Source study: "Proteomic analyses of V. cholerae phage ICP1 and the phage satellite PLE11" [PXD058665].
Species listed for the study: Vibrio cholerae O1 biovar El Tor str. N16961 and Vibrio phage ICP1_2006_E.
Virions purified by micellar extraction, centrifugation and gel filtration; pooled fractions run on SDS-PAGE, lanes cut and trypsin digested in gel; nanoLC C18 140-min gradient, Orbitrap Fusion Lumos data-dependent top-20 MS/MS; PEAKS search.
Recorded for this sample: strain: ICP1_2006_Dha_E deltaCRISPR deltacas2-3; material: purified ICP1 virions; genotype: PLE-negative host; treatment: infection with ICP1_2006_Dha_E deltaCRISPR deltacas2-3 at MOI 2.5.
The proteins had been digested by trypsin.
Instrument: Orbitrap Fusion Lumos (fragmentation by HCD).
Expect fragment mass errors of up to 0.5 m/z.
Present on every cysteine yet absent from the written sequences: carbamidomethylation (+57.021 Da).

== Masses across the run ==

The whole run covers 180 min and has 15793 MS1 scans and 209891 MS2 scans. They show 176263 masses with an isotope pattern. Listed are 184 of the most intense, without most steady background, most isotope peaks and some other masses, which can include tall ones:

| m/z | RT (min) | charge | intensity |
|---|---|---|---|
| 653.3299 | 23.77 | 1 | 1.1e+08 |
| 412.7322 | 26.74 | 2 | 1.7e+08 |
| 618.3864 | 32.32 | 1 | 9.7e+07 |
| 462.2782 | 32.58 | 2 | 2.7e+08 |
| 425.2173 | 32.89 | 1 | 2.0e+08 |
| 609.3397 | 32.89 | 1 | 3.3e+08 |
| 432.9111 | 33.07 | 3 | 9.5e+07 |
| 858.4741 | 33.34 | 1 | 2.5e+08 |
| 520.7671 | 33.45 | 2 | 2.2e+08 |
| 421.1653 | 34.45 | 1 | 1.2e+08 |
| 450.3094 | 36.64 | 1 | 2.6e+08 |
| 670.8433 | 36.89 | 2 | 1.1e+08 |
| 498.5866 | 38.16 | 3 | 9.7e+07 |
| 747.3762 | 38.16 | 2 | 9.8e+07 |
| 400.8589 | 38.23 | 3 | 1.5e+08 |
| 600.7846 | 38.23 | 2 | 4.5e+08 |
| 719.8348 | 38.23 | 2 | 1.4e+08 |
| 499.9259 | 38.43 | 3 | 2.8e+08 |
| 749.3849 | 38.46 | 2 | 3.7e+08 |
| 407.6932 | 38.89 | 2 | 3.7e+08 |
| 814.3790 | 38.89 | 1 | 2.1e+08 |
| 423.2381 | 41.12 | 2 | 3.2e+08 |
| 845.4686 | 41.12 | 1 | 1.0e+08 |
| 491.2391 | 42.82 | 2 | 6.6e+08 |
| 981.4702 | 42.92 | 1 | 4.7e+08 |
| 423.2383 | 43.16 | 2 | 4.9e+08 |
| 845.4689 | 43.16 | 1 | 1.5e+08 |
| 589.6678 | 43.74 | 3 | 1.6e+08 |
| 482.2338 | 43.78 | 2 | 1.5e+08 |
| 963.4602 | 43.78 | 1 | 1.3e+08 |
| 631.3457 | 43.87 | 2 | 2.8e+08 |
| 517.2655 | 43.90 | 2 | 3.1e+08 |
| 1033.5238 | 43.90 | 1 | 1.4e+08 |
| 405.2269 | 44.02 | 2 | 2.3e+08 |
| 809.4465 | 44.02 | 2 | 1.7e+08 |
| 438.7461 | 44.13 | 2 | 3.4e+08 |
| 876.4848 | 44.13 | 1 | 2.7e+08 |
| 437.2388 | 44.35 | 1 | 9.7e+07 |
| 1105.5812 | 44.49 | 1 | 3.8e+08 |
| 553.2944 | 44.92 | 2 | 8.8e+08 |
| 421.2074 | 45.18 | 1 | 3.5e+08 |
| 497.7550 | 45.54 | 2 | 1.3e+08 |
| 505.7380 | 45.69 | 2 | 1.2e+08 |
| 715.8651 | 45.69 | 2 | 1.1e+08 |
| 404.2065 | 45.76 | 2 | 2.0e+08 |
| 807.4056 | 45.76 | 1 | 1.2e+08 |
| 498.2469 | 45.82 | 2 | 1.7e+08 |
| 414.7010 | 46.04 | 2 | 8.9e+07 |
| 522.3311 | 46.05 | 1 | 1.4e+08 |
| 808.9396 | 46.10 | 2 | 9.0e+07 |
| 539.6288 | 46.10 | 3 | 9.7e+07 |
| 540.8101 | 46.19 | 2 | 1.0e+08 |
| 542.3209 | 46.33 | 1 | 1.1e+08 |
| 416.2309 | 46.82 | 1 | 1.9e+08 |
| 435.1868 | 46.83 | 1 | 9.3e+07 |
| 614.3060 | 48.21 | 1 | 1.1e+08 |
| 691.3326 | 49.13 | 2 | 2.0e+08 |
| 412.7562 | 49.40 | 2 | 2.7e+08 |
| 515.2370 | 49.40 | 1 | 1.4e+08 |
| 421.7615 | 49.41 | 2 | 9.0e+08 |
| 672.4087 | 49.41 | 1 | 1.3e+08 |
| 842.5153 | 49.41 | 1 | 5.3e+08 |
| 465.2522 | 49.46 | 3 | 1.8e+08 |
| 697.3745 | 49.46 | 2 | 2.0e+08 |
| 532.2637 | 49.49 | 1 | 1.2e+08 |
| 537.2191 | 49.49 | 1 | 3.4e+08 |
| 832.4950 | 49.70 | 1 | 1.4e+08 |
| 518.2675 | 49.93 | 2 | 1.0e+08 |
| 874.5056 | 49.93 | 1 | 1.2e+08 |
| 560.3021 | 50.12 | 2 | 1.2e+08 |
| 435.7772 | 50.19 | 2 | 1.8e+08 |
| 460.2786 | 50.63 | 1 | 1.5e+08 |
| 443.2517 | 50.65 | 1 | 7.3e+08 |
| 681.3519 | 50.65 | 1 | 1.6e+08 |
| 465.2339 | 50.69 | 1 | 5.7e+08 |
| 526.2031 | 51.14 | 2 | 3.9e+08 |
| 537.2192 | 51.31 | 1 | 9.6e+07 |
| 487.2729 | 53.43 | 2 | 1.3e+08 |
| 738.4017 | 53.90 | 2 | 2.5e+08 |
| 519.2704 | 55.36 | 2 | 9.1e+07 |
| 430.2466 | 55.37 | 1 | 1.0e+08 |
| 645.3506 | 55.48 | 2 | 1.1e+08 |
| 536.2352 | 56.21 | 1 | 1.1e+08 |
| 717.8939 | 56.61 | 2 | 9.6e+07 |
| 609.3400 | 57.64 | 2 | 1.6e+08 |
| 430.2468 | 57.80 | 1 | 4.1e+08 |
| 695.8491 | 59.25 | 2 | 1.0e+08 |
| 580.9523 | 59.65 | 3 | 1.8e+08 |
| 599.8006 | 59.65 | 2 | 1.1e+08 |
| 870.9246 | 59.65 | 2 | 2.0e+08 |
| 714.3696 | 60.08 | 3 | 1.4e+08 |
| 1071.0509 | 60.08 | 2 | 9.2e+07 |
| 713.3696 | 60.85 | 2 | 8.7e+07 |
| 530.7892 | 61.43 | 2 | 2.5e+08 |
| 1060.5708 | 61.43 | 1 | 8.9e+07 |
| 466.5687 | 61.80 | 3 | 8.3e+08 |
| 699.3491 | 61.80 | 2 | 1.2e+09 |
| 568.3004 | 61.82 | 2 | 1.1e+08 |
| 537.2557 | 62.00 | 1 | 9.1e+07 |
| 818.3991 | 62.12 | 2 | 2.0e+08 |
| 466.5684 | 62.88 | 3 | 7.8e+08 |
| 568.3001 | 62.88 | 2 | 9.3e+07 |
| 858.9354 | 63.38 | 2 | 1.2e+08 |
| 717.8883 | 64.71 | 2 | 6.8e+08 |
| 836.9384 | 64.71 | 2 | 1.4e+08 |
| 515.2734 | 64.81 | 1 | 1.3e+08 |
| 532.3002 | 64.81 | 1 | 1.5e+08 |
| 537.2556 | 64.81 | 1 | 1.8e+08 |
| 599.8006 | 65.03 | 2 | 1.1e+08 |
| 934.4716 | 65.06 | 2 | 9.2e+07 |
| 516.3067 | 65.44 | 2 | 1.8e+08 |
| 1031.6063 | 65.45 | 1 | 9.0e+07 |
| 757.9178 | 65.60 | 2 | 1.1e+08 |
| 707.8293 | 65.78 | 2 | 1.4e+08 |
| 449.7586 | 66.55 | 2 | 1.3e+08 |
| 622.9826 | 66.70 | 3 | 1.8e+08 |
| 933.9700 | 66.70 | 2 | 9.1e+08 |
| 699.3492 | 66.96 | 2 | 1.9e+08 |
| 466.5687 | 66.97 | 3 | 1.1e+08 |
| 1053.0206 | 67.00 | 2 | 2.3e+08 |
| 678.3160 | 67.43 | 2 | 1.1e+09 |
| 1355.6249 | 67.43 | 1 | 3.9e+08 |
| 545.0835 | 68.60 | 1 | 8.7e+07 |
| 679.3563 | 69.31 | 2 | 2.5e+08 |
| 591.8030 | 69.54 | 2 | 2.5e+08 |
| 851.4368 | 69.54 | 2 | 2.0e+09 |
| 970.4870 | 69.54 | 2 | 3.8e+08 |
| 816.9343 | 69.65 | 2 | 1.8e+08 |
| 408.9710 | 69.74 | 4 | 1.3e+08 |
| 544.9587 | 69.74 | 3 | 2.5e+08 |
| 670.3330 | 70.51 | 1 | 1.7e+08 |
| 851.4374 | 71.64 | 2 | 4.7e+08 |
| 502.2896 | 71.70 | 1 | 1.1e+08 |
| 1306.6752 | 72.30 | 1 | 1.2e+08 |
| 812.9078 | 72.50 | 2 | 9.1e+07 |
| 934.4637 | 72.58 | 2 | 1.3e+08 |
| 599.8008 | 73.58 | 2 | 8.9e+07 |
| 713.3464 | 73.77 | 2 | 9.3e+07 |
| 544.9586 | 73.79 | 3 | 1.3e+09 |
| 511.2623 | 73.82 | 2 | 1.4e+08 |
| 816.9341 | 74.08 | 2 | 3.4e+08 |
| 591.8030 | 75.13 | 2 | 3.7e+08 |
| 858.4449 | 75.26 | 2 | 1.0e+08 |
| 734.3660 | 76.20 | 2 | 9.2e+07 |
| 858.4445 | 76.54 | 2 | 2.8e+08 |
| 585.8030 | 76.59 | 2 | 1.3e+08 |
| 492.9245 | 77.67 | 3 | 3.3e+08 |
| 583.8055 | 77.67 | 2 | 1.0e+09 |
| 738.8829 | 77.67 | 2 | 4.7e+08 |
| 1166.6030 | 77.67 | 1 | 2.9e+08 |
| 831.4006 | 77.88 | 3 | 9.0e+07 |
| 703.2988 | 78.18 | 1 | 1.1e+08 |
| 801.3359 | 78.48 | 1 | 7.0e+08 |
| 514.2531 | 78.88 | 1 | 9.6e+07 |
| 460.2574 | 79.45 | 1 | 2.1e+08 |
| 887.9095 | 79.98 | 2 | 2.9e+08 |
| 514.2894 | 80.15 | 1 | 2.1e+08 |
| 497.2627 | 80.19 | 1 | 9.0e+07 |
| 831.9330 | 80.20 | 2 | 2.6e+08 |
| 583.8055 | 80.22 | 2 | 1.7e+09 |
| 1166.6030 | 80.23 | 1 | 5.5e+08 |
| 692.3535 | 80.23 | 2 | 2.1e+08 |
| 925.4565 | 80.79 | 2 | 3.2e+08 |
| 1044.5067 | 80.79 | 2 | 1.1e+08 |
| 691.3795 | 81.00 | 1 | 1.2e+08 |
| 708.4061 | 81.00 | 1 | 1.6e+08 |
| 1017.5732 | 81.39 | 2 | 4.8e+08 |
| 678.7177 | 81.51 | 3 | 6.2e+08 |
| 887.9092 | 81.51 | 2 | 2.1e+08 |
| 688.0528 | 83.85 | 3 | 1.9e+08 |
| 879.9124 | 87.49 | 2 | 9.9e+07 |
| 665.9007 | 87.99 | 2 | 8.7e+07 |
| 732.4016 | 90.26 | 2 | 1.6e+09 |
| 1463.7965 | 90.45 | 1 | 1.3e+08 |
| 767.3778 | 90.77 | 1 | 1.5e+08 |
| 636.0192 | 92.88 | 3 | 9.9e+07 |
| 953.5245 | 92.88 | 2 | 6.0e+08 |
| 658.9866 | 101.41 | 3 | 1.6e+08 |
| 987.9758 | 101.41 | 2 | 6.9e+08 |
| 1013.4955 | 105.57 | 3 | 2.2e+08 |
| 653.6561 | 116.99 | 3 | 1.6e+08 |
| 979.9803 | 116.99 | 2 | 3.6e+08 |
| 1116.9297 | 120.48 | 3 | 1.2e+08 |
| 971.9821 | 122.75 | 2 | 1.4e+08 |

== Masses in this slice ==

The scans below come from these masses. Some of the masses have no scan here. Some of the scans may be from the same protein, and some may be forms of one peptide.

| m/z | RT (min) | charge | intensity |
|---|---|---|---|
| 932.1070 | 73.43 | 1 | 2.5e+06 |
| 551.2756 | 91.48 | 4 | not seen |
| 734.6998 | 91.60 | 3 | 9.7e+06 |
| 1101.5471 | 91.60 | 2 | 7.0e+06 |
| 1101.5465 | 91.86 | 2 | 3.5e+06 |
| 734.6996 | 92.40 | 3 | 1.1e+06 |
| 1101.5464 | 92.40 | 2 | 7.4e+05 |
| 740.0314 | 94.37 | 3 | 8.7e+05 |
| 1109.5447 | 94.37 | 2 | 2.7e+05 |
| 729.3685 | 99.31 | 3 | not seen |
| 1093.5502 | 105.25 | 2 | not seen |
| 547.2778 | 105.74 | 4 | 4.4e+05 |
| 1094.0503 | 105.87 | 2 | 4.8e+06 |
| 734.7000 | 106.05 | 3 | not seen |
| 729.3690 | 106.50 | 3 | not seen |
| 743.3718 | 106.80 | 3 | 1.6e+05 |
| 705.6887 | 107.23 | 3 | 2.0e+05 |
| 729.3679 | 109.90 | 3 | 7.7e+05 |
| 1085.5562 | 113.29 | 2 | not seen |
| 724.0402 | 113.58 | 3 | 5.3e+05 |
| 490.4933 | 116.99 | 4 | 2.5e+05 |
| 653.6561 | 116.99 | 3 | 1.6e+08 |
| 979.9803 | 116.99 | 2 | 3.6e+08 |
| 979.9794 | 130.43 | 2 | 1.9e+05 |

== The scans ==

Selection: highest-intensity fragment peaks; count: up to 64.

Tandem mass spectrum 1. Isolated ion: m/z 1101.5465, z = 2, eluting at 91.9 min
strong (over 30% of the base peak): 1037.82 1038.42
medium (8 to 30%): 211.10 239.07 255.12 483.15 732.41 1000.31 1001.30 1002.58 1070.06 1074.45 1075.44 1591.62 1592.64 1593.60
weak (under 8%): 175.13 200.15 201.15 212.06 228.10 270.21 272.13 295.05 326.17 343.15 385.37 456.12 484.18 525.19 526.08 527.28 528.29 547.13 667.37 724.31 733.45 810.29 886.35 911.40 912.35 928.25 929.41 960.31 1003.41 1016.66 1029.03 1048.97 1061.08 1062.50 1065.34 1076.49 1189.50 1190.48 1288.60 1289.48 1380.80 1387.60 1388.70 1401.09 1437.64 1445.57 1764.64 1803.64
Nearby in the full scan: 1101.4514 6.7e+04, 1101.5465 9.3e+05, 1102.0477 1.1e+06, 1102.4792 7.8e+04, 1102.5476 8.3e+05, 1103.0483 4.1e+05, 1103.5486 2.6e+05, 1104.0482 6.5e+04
Proposed peptide: ARM[+15.9949]GDFGVVDYTSLM[+15.9949]ALAPR
Confidence: good
Alternatives: none close
From: Putative major head protein (ORF122, F1D1E5, Vibrio phage ICP1)
Explained peaks: y1 at 175.13, y2 at 272.13, y3 at 343.15, y4 at 456.12, y5 at 527.28, b2 at 228.10, b5 at 547.13, y2-NH3 at 255.12, y3-NH3 at 326.17, b2-NH3 at 211.10, a2 at 200.15, a13 at 1387.60

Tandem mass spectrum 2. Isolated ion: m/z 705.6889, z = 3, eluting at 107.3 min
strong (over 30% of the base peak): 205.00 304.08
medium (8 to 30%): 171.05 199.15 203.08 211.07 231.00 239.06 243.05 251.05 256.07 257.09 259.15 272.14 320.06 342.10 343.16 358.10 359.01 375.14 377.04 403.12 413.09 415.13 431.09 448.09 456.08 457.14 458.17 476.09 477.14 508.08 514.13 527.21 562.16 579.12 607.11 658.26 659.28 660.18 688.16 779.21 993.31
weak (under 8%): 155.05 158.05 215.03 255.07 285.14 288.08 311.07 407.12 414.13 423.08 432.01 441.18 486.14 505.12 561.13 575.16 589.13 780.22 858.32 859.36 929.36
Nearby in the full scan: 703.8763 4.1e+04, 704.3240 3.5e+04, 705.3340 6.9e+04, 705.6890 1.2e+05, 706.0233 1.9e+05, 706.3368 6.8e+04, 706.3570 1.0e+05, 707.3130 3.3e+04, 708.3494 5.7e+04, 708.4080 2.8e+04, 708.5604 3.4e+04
Compared with scan 1, this peptide measures about 87.03 Da lighter. Recurring here: that scan's y2, y4 and y5.
Proposed peptide: RM[+15.9949]GDFGVVDYTSLMALAPR
Confidence: firm
Alternatives: none close
From: Putative major head protein (ORF122, F1D1E5, Vibrio phage ICP1)
Explained peaks: y2 at 272.14, y4 at 456.08, y5 at 527.21, y6 at 658.26, y8 at 858.32, y10^2+ at 562.16, b2 at 304.08, b4 at 476.09, b7 at 779.21, b9 at 993.31, b10^2+ at 579.12, y1-NH3 at 158.05, y2-NH3 at 255.07, a4 at 448.09, b4 isotope at 477.14

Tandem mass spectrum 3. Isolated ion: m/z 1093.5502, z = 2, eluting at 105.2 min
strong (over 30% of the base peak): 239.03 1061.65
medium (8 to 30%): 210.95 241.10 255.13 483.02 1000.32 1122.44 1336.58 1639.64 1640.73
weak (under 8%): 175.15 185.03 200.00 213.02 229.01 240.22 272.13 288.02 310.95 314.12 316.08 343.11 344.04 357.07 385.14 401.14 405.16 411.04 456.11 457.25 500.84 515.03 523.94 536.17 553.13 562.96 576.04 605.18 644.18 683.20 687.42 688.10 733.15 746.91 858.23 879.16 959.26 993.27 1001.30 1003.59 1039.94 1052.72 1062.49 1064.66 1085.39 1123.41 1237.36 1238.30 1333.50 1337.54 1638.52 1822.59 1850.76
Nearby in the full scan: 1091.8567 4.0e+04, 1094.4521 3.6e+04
Against scan 1, this peptide measures about 15.99 Da lighter. Shared peaks include scan 1's y1, y2, y3 and y4.
Proposed peptide: ARM[+15.9949]GDFGVVDYTSLMALAPR
Confidence: firm
Alternatives: none close
From: Putative major head protein (ORF122, F1D1E5, Vibrio phage ICP1)
Explained peaks: y1 at 175.15, y2 at 272.13, y3 at 343.11, y4 at 456.11, y8 at 858.23, y9 at 959.26, y10 at 1122.44, y11 at 1237.36, y12 at 1336.58, y14^2+ at 746.91, y15 at 1639.64, y2-NH3 at 255.13, b2-NH3 at 210.95, b3-H2O at 357.07, b7-H2O at 733.15, a2 at 200.00, y10 isotope at 1123.41, y11 isotope at 1238.30, y12 isotope at 1337.54, y15 isotope at 1640.73

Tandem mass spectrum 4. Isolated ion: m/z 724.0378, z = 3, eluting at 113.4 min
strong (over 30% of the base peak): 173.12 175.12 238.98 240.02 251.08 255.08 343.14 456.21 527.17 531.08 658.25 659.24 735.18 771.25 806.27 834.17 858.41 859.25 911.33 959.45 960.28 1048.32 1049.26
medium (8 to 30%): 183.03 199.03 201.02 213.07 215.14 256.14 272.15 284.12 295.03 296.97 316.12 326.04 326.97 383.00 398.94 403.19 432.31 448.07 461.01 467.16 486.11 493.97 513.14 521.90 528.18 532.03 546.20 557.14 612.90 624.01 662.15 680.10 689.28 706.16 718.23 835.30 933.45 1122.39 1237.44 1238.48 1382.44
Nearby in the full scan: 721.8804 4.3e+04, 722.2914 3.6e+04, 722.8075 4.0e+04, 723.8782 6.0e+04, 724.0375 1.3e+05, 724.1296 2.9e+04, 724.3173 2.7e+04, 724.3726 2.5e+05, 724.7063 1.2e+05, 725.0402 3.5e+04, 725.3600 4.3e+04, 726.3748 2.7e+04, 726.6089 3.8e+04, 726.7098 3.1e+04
Against scan 3, the neutral mass is about 15.99 Da lighter. The peaks in common include that scan's y1, y2, y3, y4, y8, y9, y10 and y11.
Proposed peptide: ARMGDFGVVDYTSLMALAPR
Confidence: firm
Alternatives: none close
From: Putative major head protein (ORF122, F1D1E5, Vibrio phage ICP1)
Explained peaks: y1 at 175.12, y2 at 272.15, y3 at 343.14, y4 at 456.21, y5 at 527.17, y6 at 658.25, y7 at 771.25, y8 at 858.41, y9 at 959.45, y10 at 1122.39, y11 at 1237.44, b5 at 531.08, b7 at 735.18, b8 at 834.17, b9 at 933.45, b9^2+ at 467.16, b10 at 1048.32, y3-NH3 at 326.04, b5-H2O at 513.14, b13-NH3 at 1382.44, y5 isotope at 528.18, b5 isotope at 532.03, y6 isotope at 659.24, b8 isotope at 835.30, y8 isotope at 859.25, y9 isotope at 960.28, b10 isotope at 1049.26, y11 isotope at 1238.48

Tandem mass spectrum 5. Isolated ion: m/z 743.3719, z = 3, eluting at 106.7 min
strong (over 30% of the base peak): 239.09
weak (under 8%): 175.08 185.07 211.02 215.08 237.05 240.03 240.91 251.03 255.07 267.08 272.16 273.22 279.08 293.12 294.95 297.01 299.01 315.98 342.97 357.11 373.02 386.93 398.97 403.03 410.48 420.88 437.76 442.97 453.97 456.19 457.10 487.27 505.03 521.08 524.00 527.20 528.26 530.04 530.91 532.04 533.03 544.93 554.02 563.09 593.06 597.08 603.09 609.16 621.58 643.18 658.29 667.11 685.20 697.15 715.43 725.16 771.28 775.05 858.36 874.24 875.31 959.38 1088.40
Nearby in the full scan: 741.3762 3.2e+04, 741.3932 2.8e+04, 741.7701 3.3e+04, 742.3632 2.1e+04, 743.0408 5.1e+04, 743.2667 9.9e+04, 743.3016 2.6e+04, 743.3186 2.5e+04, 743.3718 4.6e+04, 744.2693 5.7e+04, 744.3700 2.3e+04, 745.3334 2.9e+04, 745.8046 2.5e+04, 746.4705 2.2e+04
Against scan 1, this peptide measures about 26.02 Da heavier. Recurring here: scan 1's y1, y2 and y5.
Proposed peptide: [+42.0106]-ARM[+15.9949]GDFGVVDYTSLMALAPR
Confidence: firm
Alternatives: none close
From: Putative major head protein (ORF122, F1D1E5, Vibrio phage ICP1)
Explained peaks: y1 at 175.08, y2 at 272.16, y5 at 527.20, y6 at 658.29, y7 at 771.28, y8 at 858.36, y9 at 959.38, b10-H2O at 1088.40

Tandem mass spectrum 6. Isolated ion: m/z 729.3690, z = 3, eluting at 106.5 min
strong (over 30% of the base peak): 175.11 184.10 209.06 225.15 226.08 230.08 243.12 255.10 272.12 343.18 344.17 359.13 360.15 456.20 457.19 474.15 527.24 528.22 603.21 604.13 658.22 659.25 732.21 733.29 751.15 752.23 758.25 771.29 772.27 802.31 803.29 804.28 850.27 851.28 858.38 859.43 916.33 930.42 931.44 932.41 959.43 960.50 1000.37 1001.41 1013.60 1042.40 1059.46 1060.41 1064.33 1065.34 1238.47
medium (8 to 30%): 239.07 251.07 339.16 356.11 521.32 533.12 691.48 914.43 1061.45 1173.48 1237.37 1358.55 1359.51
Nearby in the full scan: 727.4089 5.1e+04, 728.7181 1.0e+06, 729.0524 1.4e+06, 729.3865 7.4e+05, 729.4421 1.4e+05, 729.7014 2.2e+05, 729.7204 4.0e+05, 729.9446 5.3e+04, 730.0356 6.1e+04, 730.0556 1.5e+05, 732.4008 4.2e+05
The same neutral mass as scan 3, at another charge. Shared peaks include scan 3's y1, y2, y3, y4, y8, y9 and y11.
Proposed peptide: ARM[+15.9949]GDFGVVDYTSLMALAPR
Confidence: firm
Alternatives: none close
From: Putative major head protein (ORF122, F1D1E5, Vibrio phage ICP1)
Explained peaks: y1 at 175.11, y2 at 272.12, y3 at 343.18, y4 at 456.20, y5 at 527.24, y6 at 658.22, y7 at 771.29, y8 at 858.38, y9 at 959.43, y11 at 1237.37, b7 at 751.15, b8 at 850.27, b10 at 1064.33, b10^2+ at 533.12, b7 isotope at 752.23, y7 isotope at 772.27, y8 isotope at 859.43

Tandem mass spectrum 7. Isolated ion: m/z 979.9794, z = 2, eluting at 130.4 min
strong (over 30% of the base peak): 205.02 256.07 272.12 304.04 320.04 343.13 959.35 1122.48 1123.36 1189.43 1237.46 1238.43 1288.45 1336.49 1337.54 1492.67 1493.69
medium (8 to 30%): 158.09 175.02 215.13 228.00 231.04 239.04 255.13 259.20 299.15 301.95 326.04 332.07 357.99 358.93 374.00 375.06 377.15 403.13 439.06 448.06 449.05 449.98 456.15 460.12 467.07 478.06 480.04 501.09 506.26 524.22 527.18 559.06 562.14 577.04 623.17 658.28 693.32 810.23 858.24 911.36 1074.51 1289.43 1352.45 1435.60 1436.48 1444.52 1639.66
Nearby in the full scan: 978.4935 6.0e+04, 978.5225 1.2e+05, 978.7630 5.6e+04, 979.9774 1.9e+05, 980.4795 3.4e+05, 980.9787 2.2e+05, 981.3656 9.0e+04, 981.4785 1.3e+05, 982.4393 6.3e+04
Against scan 2, the neutral mass is about 156.10 Da lighter. Shared peaks include scan 2's y2, y4, y5, y6 and y8. Shifted by that mass: that scan's b4 to 320.04 (b3 here), b7 to 623.17 (b6 here).
Proposed peptide: M[+15.9949]GDFGVVDYTSLMALAPR
Confidence: firm
Alternatives: none close
From: Putative major head protein (ORF122, F1D1E5, Vibrio phage ICP1)
Explained peaks: y1 at 175.02, y2 at 272.12, y3 at 343.13, y4 at 456.15, y5 at 527.18, y6 at 658.28, y8 at 858.24, y9 at 959.35, y10 at 1122.48, y11 at 1237.46, y12 at 1336.49, y13 at 1435.60, y14 at 1492.67, y15 at 1639.66, b2 at 205.02, b3 at 320.04, b4 at 467.07, b5 at 524.22, b6 at 623.17, y1-NH3 at 158.09, y2-NH3 at 255.13, y3-NH3 at 326.04, b3-H2O at 301.95, a4 or y4-NH3 at 439.06, y10 isotope at 1123.36, y11 isotope at 1238.43, y12 isotope at 1337.54, y13 isotope at 1436.48, y14 isotope at 1493.69

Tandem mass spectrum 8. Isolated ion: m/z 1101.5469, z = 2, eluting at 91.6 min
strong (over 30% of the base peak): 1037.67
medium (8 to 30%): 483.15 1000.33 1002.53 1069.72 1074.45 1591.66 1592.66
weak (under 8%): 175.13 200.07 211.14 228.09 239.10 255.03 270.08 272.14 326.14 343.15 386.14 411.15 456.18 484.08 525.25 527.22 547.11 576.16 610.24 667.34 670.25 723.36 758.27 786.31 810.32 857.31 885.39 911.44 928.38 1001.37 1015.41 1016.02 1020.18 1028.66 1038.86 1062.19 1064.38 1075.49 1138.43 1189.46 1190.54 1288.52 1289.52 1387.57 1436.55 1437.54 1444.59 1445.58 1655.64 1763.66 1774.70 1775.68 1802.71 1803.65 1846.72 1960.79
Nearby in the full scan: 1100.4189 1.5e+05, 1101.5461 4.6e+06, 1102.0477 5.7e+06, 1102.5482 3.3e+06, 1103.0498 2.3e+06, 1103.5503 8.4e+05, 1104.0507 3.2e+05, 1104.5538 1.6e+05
Same precursor as scan 1 and at about the same time. Shared peaks include scan 1's b2, b5, y1, y2, y3, y4 and y5.
Proposed peptide: ARM[+15.9949]GDFGVVDYTSLM[+15.9949]ALAPR
Confidence: good
Alternatives: none close
From: Putative major head protein (ORF122, F1D1E5, Vibrio phage ICP1)
Explained peaks: y1 at 175.13, y2 at 272.14, y3 at 343.15, y4 at 456.18, y5 at 527.22, y10 at 1138.43, b2 at 228.09, b5 at 547.11, b10 at 1064.38, y2-NH3 at 255.03, y3-NH3 at 326.14, b2-NH3 at 211.14, a2 at 200.07, a7 at 723.36

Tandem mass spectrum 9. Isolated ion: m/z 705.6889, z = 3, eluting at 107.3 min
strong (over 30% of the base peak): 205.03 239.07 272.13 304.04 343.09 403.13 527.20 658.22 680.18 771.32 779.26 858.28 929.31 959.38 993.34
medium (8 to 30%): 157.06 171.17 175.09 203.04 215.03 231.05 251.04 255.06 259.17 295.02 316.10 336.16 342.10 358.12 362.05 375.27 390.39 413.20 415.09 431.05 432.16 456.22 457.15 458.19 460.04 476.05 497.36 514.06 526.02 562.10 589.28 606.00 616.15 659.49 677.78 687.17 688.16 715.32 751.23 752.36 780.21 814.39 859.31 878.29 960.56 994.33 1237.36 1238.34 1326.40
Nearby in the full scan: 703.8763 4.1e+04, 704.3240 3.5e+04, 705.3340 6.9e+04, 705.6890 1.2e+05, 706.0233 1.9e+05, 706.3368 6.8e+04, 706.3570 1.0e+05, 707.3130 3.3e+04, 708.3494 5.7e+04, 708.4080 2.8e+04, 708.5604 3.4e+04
The same precursor as scan 2 and at about the same time. Recurring here: scan 2's b7, b9, y2, y4, y5, y6, y8 and y10^2+.
Proposed peptide: RM[+15.9949]GDFGVVDYTSLMALAPR
Confidence: firm
Alternatives: none close
From: Putative major head protein (ORF122, F1D1E5, Vibrio phage ICP1)
Explained peaks: y1 at 175.09, y2 at 272.13, y3 at 343.09, y4 at 456.22, y5 at 527.20, y6 at 658.22, y7 at 771.32, y8 at 858.28, y9 at 959.38, y10^2+ at 562.10, y11 at 1237.36, b2 at 304.04, b4 at 476.05, b4^2+ at 239.07, b6 at 680.18, b7 at 779.26, b8 at 878.29, b9 at 993.34, b9^2+ at 497.36, y1-H2O at 157.06, y2-NH3 at 255.06, a7 at 751.23, b7 isotope at 780.21, y8 isotope at 859.31, y9 isotope at 960.56, b9 isotope at 994.33, y11 isotope at 1238.34

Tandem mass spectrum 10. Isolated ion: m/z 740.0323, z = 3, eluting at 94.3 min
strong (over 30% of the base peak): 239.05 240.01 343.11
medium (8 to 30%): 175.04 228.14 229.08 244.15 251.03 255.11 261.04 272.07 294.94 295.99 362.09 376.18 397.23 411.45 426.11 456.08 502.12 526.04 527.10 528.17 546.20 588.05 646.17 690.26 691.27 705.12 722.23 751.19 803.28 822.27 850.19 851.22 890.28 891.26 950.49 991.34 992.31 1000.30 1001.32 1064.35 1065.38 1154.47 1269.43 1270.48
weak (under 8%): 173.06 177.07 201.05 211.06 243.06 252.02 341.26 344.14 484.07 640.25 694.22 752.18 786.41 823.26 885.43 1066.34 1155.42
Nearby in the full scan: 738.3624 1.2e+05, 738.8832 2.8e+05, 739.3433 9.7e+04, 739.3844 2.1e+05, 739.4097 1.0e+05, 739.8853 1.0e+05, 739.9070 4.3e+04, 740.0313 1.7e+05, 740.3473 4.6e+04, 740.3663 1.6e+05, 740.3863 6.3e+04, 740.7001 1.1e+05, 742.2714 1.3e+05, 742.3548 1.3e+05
Relative to scan 8, the neutral mass is about 16.00 Da heavier. The peaks in common include scan 8's b2, b10, y1, y2, y3, y4 and y5. Moved by the same mass: scan 8's y10 to 1154.47.
Proposed peptide: ARM[+15.9949]GDFGVVDYTSLM[+31.9898]ALAPR
Confidence: good
Alternatives: none close
From: Putative major head protein (ORF122, F1D1E5, Vibrio phage ICP1)
Explained peaks: y1 at 175.04, y2 at 272.07, y3 at 343.11, y4 at 456.08, y5 at 527.10, y6 at 690.26, y7 at 803.28, y8 at 890.28, y9 at 991.34, y10 at 1154.47, y11 at 1269.43, b2 at 228.14, b6 at 694.22, b7 at 751.19, b7^2+ at 376.18, b8 at 850.19, b10 at 1064.35, y7-NH3 at 786.41, b2-NH3 at 211.06, a8 at 822.27, y5 isotope at 528.17, y6 isotope at 691.27, b7 isotope at 752.18, b8 isotope at 851.22, y9 isotope at 992.31

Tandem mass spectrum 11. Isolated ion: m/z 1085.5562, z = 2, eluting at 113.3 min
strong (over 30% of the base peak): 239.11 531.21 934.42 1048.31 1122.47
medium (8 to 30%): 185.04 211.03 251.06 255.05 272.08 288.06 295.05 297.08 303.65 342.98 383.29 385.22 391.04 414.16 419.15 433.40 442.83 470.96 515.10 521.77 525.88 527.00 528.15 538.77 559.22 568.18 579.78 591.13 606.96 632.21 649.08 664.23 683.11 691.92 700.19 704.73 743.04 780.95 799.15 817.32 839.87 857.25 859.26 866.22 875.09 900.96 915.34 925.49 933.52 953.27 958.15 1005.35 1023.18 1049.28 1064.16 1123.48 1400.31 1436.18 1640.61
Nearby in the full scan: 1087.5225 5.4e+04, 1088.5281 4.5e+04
Same neutral mass as scan 4, in a different charge state and at about the same time. Recurring here: scan 4's b5, b9, b10, y2, y3, y5 and y10.
Proposed peptide: ARMGDFGVVDYTSLMALAPR
Confidence: good
Alternatives: none close
From: Putative major head protein (ORF122, F1D1E5, Vibrio phage ICP1)
Explained peaks: y2 at 272.08, y3 at 342.98, y5 at 527.00, y10 at 1122.47, b5 at 531.21, b9 at 933.52, b10 at 1048.31, y2-NH3 at 255.05, b2-NH3 at 211.03, b8-NH3 at 817.32, b9-H2O at 915.34, b10 isotope at 1049.28, y10 isotope at 1123.48

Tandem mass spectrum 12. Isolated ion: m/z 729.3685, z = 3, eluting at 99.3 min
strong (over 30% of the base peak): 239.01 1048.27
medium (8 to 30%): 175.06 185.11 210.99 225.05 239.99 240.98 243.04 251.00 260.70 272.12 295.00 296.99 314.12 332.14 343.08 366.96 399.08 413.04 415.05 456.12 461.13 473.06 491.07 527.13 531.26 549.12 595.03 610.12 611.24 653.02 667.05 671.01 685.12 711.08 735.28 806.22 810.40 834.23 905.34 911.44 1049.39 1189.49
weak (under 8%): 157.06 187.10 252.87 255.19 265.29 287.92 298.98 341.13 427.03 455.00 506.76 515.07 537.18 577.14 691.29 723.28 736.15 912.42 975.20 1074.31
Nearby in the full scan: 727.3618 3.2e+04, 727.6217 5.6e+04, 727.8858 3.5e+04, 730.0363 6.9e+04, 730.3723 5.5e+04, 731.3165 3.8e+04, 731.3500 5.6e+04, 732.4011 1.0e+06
The same precursor as scan 6, but 7 min earlier. A modification may sit on another residue here, which would move the fragments between the two sites. Shared peaks include that scan's y1, y2, y3, y4 and y5.
Proposed peptide: ARMGDFGVVDYTSLM[+15.9949]ALAPR
Confidence: firm
Alternatives: none close
From: Putative major head protein (ORF122, F1D1E5, Vibrio phage ICP1)
Explained peaks: y1 at 175.06, y2 at 272.12, y3 at 343.08, y4 at 456.12, y5 at 527.13, b5 at 531.26, b7 at 735.28, b8 at 834.23, b10 at 1048.27, y1-H2O at 157.06, b2-NH3 at 210.99, b3-H2O at 341.13, b4-NH3 at 399.08, b13-H2O^2+ at 691.29, a9 or y17-H2O^2+ at 905.34, p-H2O^3+ at 723.28, b7 isotope at 736.15, b10 isotope at 1049.39

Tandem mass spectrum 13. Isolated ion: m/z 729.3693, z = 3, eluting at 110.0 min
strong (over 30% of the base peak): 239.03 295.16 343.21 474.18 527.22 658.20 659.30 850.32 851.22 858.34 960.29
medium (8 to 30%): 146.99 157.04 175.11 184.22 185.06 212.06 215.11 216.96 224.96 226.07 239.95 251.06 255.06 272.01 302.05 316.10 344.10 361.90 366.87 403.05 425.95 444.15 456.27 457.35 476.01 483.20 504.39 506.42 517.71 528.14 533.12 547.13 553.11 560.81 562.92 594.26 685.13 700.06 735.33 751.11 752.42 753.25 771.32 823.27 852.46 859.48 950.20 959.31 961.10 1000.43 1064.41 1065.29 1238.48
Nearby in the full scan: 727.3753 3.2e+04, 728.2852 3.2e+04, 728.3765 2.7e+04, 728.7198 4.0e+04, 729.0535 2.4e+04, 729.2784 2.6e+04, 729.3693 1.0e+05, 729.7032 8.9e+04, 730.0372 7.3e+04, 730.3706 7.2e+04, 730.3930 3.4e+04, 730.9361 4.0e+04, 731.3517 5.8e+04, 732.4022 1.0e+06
Same neutral mass as scan 3, in a different charge state, but 5 min later. The peaks in common include scan 3's y1, y2, y3, y4, y8 and y9.
Proposed peptide: ARM[+15.9949]GDFGVVDYTSLMALAPR
Confidence: firm
Alternatives: none close
From: Putative major head protein (ORF122, F1D1E5, Vibrio phage ICP1)
Explained peaks: y1 at 175.11, y2 at 272.01, y3 at 343.21, y4 at 456.27, y5 at 527.22, y6 at 658.20, y7 at 771.32, y8 at 858.34, y9 at 959.31, b5 at 547.13, b7 at 751.11, b8 at 850.32, b10 at 1064.41, b10^2+ at 533.12, y1-H2O at 157.04, y2-NH3 at 255.06, y5 isotope at 528.14, y6 isotope at 659.30, y8 isotope at 859.48, b10 isotope at 1065.29

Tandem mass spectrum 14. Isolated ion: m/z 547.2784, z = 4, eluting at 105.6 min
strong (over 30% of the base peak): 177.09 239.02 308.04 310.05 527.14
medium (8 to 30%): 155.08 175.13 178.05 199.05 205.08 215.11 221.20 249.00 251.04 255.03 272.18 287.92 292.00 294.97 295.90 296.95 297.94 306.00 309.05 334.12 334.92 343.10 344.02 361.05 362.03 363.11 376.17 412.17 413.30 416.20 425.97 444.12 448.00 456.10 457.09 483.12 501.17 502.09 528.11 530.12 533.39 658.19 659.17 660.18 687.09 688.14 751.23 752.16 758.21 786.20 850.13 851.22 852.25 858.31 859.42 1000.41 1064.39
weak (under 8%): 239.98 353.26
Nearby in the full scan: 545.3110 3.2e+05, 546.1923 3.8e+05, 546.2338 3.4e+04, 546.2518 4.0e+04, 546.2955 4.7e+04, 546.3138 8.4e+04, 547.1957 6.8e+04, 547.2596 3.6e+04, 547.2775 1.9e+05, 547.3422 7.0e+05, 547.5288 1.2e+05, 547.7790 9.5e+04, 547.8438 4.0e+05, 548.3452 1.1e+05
Same neutral mass as scan 6, in a different charge state. The peaks in common include scan 6's b10, y1, y2, y3, y4, y5, y6 and y8.
Proposed peptide: ARM[+15.9949]GDFGVVDYTSLMALAPR
Confidence: firm
Alternatives: none close
From: Putative major head protein (ORF122, F1D1E5, Vibrio phage ICP1)
Explained peaks: y1 at 175.13, y2 at 272.18, y3 at 343.10, y4 at 456.10, y5 at 527.14, y6 at 658.19, y8 at 858.31, b7 at 751.23, b7^2+ at 376.17, b8 at 850.13, b10 at 1064.39, b5-NH3 at 530.12, y5 isotope at 528.11

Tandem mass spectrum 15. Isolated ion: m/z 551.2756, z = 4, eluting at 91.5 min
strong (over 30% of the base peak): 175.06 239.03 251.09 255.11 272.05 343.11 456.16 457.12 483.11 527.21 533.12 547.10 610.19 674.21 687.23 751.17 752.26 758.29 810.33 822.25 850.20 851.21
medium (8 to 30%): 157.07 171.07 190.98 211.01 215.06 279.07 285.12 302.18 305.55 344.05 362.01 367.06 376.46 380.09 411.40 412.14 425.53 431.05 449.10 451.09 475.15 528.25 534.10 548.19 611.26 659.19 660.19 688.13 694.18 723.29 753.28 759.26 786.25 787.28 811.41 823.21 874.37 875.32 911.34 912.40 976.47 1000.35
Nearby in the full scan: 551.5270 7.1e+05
Same neutral mass as scan 1, in a different charge state and at about the same time. Recurring here: that scan's b5, y1, y2, y3, y4 and y5.
Proposed peptide: ARM[+15.9949]GDFGVVDYTSLM[+15.9949]ALAPR
Confidence: firm
Alternatives: none close
From: Putative major head protein (ORF122, F1D1E5, Vibrio phage ICP1)
Explained peaks: y1 at 175.06, y2 at 272.05, y3 at 343.11, y4 at 456.16, y5 at 527.21, y6 at 674.21, y7 at 787.28, y8 at 874.37, b5 at 547.10, b6 at 694.18, b7 at 751.17, b8 at 850.20, b8^2+ at 425.53, b9^2+ at 475.15, b10^2+ at 533.12, b2-NH3 at 211.01, y5 isotope at 528.25, b5 isotope at 548.19, b7 isotope at 752.26, b8 isotope at 851.21

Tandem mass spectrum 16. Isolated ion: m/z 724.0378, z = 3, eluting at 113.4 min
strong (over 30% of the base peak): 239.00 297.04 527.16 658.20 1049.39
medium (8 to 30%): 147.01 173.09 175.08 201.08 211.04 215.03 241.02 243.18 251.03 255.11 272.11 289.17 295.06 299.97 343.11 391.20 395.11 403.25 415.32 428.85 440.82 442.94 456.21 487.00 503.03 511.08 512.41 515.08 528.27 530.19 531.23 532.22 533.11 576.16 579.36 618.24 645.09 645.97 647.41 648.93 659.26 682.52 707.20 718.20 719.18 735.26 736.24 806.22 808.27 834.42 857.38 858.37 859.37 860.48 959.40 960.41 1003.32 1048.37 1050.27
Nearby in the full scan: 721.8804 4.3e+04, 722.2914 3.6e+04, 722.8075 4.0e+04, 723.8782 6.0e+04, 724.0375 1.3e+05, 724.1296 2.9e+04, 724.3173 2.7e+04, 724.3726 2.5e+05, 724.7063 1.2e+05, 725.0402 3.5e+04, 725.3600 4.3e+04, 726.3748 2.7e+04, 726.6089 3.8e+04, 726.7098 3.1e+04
Same precursor as scan 4 and at about the same time. The peaks in common include that scan's y1, y2, y3, y4, y5, y6, y8 and y9.
Proposed peptide: ARMGDFGVVDYTSLMALAPR
Confidence: firm
Alternatives: none close
From: Putative major head protein (ORF122, F1D1E5, Vibrio phage ICP1)
Explained peaks: y1 at 175.08, y2 at 272.11, y3 at 343.11, y4 at 456.21, y5 at 527.16, y6 at 658.20, y8 at 858.37, y9 at 959.40, b5 at 531.23, b7 at 735.26, b10 at 1048.37, b2-NH3 at 211.04, a7 at 707.20

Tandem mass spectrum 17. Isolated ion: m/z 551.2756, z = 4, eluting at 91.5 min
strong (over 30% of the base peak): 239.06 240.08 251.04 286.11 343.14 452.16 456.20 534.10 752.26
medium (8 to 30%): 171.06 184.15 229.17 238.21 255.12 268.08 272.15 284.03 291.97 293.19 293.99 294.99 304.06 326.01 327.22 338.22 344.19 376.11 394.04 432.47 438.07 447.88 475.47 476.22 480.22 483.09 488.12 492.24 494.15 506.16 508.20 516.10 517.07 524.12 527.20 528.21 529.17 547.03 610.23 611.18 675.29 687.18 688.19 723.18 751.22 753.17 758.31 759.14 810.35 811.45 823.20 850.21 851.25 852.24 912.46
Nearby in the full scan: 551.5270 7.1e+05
The same precursor as scan 15 and at about the same time. Shared peaks include scan 15's b7, y2, y3, y4 and y5.
Proposed peptide: ARM[+15.9949]GDFGVVDYTSLM[+15.9949]ALAPR
Confidence: firm
Alternatives: none close
From: Putative major head protein (ORF122, F1D1E5, Vibrio phage ICP1)
Explained peaks: y2 at 272.15, y3 at 343.14, y4 at 456.20, y5 at 527.20, b7 at 751.22, b7^2+ at 376.11

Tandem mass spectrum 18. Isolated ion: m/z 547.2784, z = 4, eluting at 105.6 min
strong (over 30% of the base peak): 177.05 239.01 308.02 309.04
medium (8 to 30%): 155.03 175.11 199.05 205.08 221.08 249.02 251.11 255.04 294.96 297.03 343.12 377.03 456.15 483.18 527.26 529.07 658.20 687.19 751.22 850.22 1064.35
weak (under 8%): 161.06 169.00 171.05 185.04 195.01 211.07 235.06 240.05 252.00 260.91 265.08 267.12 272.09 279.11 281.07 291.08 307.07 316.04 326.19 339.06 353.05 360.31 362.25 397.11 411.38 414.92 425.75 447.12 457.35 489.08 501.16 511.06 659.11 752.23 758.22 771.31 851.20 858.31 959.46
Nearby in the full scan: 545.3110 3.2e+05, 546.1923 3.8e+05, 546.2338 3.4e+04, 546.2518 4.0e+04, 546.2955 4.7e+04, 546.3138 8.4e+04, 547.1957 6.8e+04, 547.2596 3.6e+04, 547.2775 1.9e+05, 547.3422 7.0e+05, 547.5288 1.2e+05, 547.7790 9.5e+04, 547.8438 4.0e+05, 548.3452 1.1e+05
Same precursor as scan 14 and at about the same time. Shared peaks include that scan's b10, y1, y2, y3, y4, y5, y6 and y8.
Proposed peptide: ARM[+15.9949]GDFGVVDYTSLMALAPR
Confidence: firm
Alternatives: none close
From: Putative major head protein (ORF122, F1D1E5, Vibrio phage ICP1)
Explained peaks: y1 at 175.11, y2 at 272.09, y3 at 343.12, y4 at 456.15, y5 at 527.26, y6 at 658.20, y7 at 771.31, y8 at 858.31, y9 at 959.46, b7 at 751.22, b8 at 850.22, b10 at 1064.35, y2-NH3 at 255.04, b2-NH3 at 211.07, b5-H2O at 529.07, y6 isotope at 659.11, b7 isotope at 752.23, b8 isotope at 851.20

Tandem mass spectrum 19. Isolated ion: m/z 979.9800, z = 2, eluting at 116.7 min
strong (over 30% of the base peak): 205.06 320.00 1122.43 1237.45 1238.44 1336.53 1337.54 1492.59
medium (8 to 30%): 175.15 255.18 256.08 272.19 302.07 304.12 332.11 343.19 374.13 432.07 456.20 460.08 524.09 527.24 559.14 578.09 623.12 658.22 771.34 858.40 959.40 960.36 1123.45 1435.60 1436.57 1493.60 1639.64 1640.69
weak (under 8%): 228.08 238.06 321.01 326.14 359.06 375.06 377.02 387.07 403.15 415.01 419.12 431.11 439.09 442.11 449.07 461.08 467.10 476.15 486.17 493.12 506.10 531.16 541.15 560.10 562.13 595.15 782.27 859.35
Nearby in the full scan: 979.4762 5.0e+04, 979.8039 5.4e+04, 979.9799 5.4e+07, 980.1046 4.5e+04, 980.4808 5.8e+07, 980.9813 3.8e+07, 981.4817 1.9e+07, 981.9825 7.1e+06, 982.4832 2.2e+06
Same precursor as scan 7, but 14 min earlier. Shared peaks include scan 7's y8, y9, y10, y11, y12, y13, y14 and y15.
Proposed peptide: M[+15.9949]GDFGVVDYTSLMALAPR
Confidence: firm
Alternatives: none close
From: Putative major head protein (ORF122, F1D1E5, Vibrio phage ICP1)
Explained peaks: y1 at 175.15, y2 at 272.19, y3 at 343.19, y4 at 456.20, y5 at 527.24, y6 at 658.22, y7 at 771.34, y8 at 858.40, y9 at 959.40, y10 at 1122.43, y11 at 1237.45, y12 at 1336.53, y13 at 1435.60, y14 at 1492.59, y15 at 1639.64, b2 at 205.06, b3 at 320.00, b4 at 467.10, b5 at 524.09, b6 at 623.12, y3-NH3 at 326.14, b3-H2O at 302.07, b4-H2O at 449.07, b5-H2O at 506.10, a6 at 595.15, y2-NH3 or y5-H2O^2+ at 255.18, y8 isotope at 859.35, y9 isotope at 960.36, y10 isotope at 1123.45, y11 isotope at 1238.44, y12 isotope at 1337.54, y13 isotope at 1436.57, y14 isotope at 1493.60, y15 isotope at 1640.69

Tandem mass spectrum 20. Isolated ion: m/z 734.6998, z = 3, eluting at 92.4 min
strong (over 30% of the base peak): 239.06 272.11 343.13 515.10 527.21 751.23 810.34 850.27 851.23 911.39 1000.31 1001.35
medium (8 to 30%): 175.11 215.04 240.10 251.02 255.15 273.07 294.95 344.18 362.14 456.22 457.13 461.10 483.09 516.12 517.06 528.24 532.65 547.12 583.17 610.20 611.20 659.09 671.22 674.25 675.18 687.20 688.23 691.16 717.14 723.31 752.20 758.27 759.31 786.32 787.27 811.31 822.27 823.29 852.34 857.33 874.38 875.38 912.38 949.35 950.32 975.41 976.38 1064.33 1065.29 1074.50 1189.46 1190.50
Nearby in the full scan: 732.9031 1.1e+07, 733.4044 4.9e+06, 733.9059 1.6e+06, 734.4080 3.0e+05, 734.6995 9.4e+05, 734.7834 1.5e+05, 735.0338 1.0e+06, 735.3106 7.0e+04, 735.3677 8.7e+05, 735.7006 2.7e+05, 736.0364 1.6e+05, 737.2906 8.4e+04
The same neutral mass as scan 1, at another charge and at about the same time. Shared peaks include scan 1's b5, y1, y2, y3, y4 and y5.
Proposed peptide: ARM[+15.9949]GDFGVVDYTSLM[+15.9949]ALAPR
Confidence: firm
Alternatives: none close
From: Putative major head protein (ORF122, F1D1E5, Vibrio phage ICP1)
Explained peaks: y1 at 175.11, y2 at 272.11, y3 at 343.13, y4 at 456.22, y5 at 527.21, y6 at 674.25, y7 at 787.27, y8 at 874.38, y9 at 975.41, b5 at 547.12, b7 at 751.23, b8 at 850.27, b9 at 949.35, b10 at 1064.33, b10^2+ at 532.65, y8-NH3 at 857.33, a8 at 822.27, y5 isotope at 528.24, b7 isotope at 752.20, y8 isotope at 875.38, y9 isotope at 976.38

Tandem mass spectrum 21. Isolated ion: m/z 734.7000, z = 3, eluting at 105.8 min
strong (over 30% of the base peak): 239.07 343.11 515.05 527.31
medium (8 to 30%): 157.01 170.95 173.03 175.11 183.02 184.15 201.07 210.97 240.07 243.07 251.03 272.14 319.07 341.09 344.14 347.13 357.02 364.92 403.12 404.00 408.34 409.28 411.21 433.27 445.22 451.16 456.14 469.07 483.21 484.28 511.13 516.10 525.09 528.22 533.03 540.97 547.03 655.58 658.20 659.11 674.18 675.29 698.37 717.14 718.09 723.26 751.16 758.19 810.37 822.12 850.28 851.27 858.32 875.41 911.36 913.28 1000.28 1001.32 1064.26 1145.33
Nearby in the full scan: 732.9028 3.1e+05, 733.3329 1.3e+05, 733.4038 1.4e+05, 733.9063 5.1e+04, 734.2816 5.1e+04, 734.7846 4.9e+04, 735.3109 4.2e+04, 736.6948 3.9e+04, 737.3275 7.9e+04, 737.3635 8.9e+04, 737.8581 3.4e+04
Same neutral mass as scan 1, at another charge, but 14 min later. The peaks in common include scan 1's b5, y1, y2, y3, y4 and y5.
Proposed peptide: ARM[+15.9949]GDFGVVDYTSLM[+15.9949]ALAPR
Confidence: firm
Alternatives: none close
From: Putative major head protein (ORF122, F1D1E5, Vibrio phage ICP1)
Explained peaks: y1 at 175.11, y2 at 272.14, y3 at 343.11, y4 at 456.14, y5 at 527.31, y6 at 674.18, b5 at 547.03, b7 at 751.16, b8 at 850.28, b10 at 1064.26, b10^2+ at 533.03, y1-H2O at 157.01, b2-NH3 at 210.97, b3-H2O at 357.02, a3 at 347.13, y5 isotope at 528.22, b8 isotope at 851.27

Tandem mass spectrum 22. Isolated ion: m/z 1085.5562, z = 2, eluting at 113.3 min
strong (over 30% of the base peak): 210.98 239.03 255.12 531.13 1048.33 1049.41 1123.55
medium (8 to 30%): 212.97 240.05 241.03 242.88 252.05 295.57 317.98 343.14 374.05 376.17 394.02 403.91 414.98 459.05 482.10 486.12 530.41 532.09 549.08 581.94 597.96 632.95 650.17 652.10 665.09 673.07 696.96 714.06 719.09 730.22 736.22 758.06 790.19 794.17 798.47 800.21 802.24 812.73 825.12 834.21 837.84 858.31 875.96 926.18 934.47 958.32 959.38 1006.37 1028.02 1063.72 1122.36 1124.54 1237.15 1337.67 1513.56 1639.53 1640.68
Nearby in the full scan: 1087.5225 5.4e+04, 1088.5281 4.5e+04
The same precursor as scan 11 and at about the same time. Recurring here: scan 11's b5, b10, y3 and y10.
Proposed peptide: ARMGDFGVVDYTSLMALAPR
Confidence: good
Alternatives: none close
From: Putative major head protein (ORF122, F1D1E5, Vibrio phage ICP1)
Explained peaks: y3 at 343.14, y8 at 858.31, y10 at 1122.36, y15 at 1639.53, b5 at 531.13, b8 at 834.21, b10 at 1048.33, b2-NH3 at 210.98, a6 at 650.17, y2-NH3 or y5-H2O^2+ at 255.12, b5 isotope at 532.09, b10 isotope at 1049.41, y15 isotope at 1640.68

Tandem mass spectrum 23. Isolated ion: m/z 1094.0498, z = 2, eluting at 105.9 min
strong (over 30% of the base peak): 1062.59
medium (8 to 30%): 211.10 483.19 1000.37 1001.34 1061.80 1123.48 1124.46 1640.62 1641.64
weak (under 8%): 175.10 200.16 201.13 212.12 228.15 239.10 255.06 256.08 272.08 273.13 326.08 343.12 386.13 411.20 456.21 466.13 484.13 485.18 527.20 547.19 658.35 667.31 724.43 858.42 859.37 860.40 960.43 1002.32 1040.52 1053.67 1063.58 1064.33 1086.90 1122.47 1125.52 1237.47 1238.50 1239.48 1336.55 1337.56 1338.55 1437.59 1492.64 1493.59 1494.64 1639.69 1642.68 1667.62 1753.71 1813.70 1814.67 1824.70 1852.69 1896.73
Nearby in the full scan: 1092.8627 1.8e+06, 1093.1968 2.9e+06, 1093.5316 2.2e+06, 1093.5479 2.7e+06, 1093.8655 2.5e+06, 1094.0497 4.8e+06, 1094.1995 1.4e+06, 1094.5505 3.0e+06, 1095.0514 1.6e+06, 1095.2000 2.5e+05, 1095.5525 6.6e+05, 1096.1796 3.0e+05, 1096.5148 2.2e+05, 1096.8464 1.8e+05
Proposed peptide: ARM[+15.9949]GDFGVVDYTSLMALAPR selected as M+1
Confidence: firm
Alternatives: none close
From: Putative major head protein (ORF122, F1D1E5, Vibrio phage ICP1)
Explained peaks: y1 at 175.10, y2 at 272.08, y3 at 343.12, y4 at 456.21, y5 at 527.20, y6 at 658.35, y8 at 858.42, y10 at 1122.47, y11 at 1237.47, y12 at 1336.55, y15 at 1639.69, b2 at 228.15, b5 at 547.19, y2-NH3 at 255.06, y3-NH3 at 326.08, b2-NH3 at 211.10, b15-H2O at 1641.64, b18-H2O at 1896.73, a2 at 200.16

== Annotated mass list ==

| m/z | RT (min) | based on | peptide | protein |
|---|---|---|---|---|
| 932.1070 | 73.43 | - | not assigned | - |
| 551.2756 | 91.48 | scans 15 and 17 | ARM[+15.9949]GDFGVVDYTSLM[+15.9949]ALAPR | ORF122 |
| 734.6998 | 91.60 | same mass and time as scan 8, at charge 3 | ARM[+15.9949]GDFGVVDYTSLM[+15.9949]ALAPR | ORF122 |
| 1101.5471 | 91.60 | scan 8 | ARM[+15.9949]GDFGVVDYTSLM[+15.9949]ALAPR | ORF122 |
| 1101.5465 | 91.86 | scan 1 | ARM[+15.9949]GDFGVVDYTSLM[+15.9949]ALAPR | ORF122 |
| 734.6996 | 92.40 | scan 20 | ARM[+15.9949]GDFGVVDYTSLM[+15.9949]ALAPR | ORF122 |
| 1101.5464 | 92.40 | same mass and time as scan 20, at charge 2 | ARM[+15.9949]GDFGVVDYTSLM[+15.9949]ALAPR | ORF122 |
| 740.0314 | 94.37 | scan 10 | ARM[+15.9949]GDFGVVDYTSLM[+31.9898]ALAPR | ORF122 |
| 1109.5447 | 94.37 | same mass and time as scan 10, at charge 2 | ARM[+15.9949]GDFGVVDYTSLM[+31.9898]ALAPR | ORF122 |
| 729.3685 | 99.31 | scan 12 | ARMGDFGVVDYTSLM[+15.9949]ALAPR | ORF122 |
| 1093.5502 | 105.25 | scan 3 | ARM[+15.9949]GDFGVVDYTSLMALAPR | ORF122 |
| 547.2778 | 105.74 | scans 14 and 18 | ARM[+15.9949]GDFGVVDYTSLMALAPR | ORF122 |
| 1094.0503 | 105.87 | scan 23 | ARM[+15.9949]GDFGVVDYTSLMALAPR selected as M+1 | ORF122 |
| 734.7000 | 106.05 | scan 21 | ARM[+15.9949]GDFGVVDYTSLM[+15.9949]ALAPR | ORF122 |
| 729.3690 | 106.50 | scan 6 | ARM[+15.9949]GDFGVVDYTSLMALAPR | ORF122 |
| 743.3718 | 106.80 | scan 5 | [+42.0106]-ARM[+15.9949]GDFGVVDYTSLMALAPR | ORF122 |
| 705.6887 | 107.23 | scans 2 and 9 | RM[+15.9949]GDFGVVDYTSLMALAPR | ORF122 |
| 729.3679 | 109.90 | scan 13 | ARM[+15.9949]GDFGVVDYTSLMALAPR | ORF122 |
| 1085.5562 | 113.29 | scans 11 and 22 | ARMGDFGVVDYTSLMALAPR | ORF122 |
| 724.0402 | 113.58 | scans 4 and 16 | ARMGDFGVVDYTSLMALAPR | ORF122 |
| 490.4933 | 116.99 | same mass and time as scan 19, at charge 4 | M[+15.9949]GDFGVVDYTSLMALAPR | ORF122 |
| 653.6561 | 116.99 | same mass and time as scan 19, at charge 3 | M[+15.9949]GDFGVVDYTSLMALAPR | ORF122 |
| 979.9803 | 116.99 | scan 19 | M[+15.9949]GDFGVVDYTSLMALAPR | ORF122 |
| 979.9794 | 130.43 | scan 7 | M[+15.9949]GDFGVVDYTSLMALAPR | ORF122 |

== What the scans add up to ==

- Scans 1, 2, 3, 4, 5, 6, 7, 8, 9, 10, 11, 12, 13, 14, 15, 16, 17, 18, 19, 20, 21, 22 and 23: 3 peptides of Putative major head protein (ORF122, F1D1E5, Vibrio phage ICP1). These scans cover residues 2-21 of its 339 residues.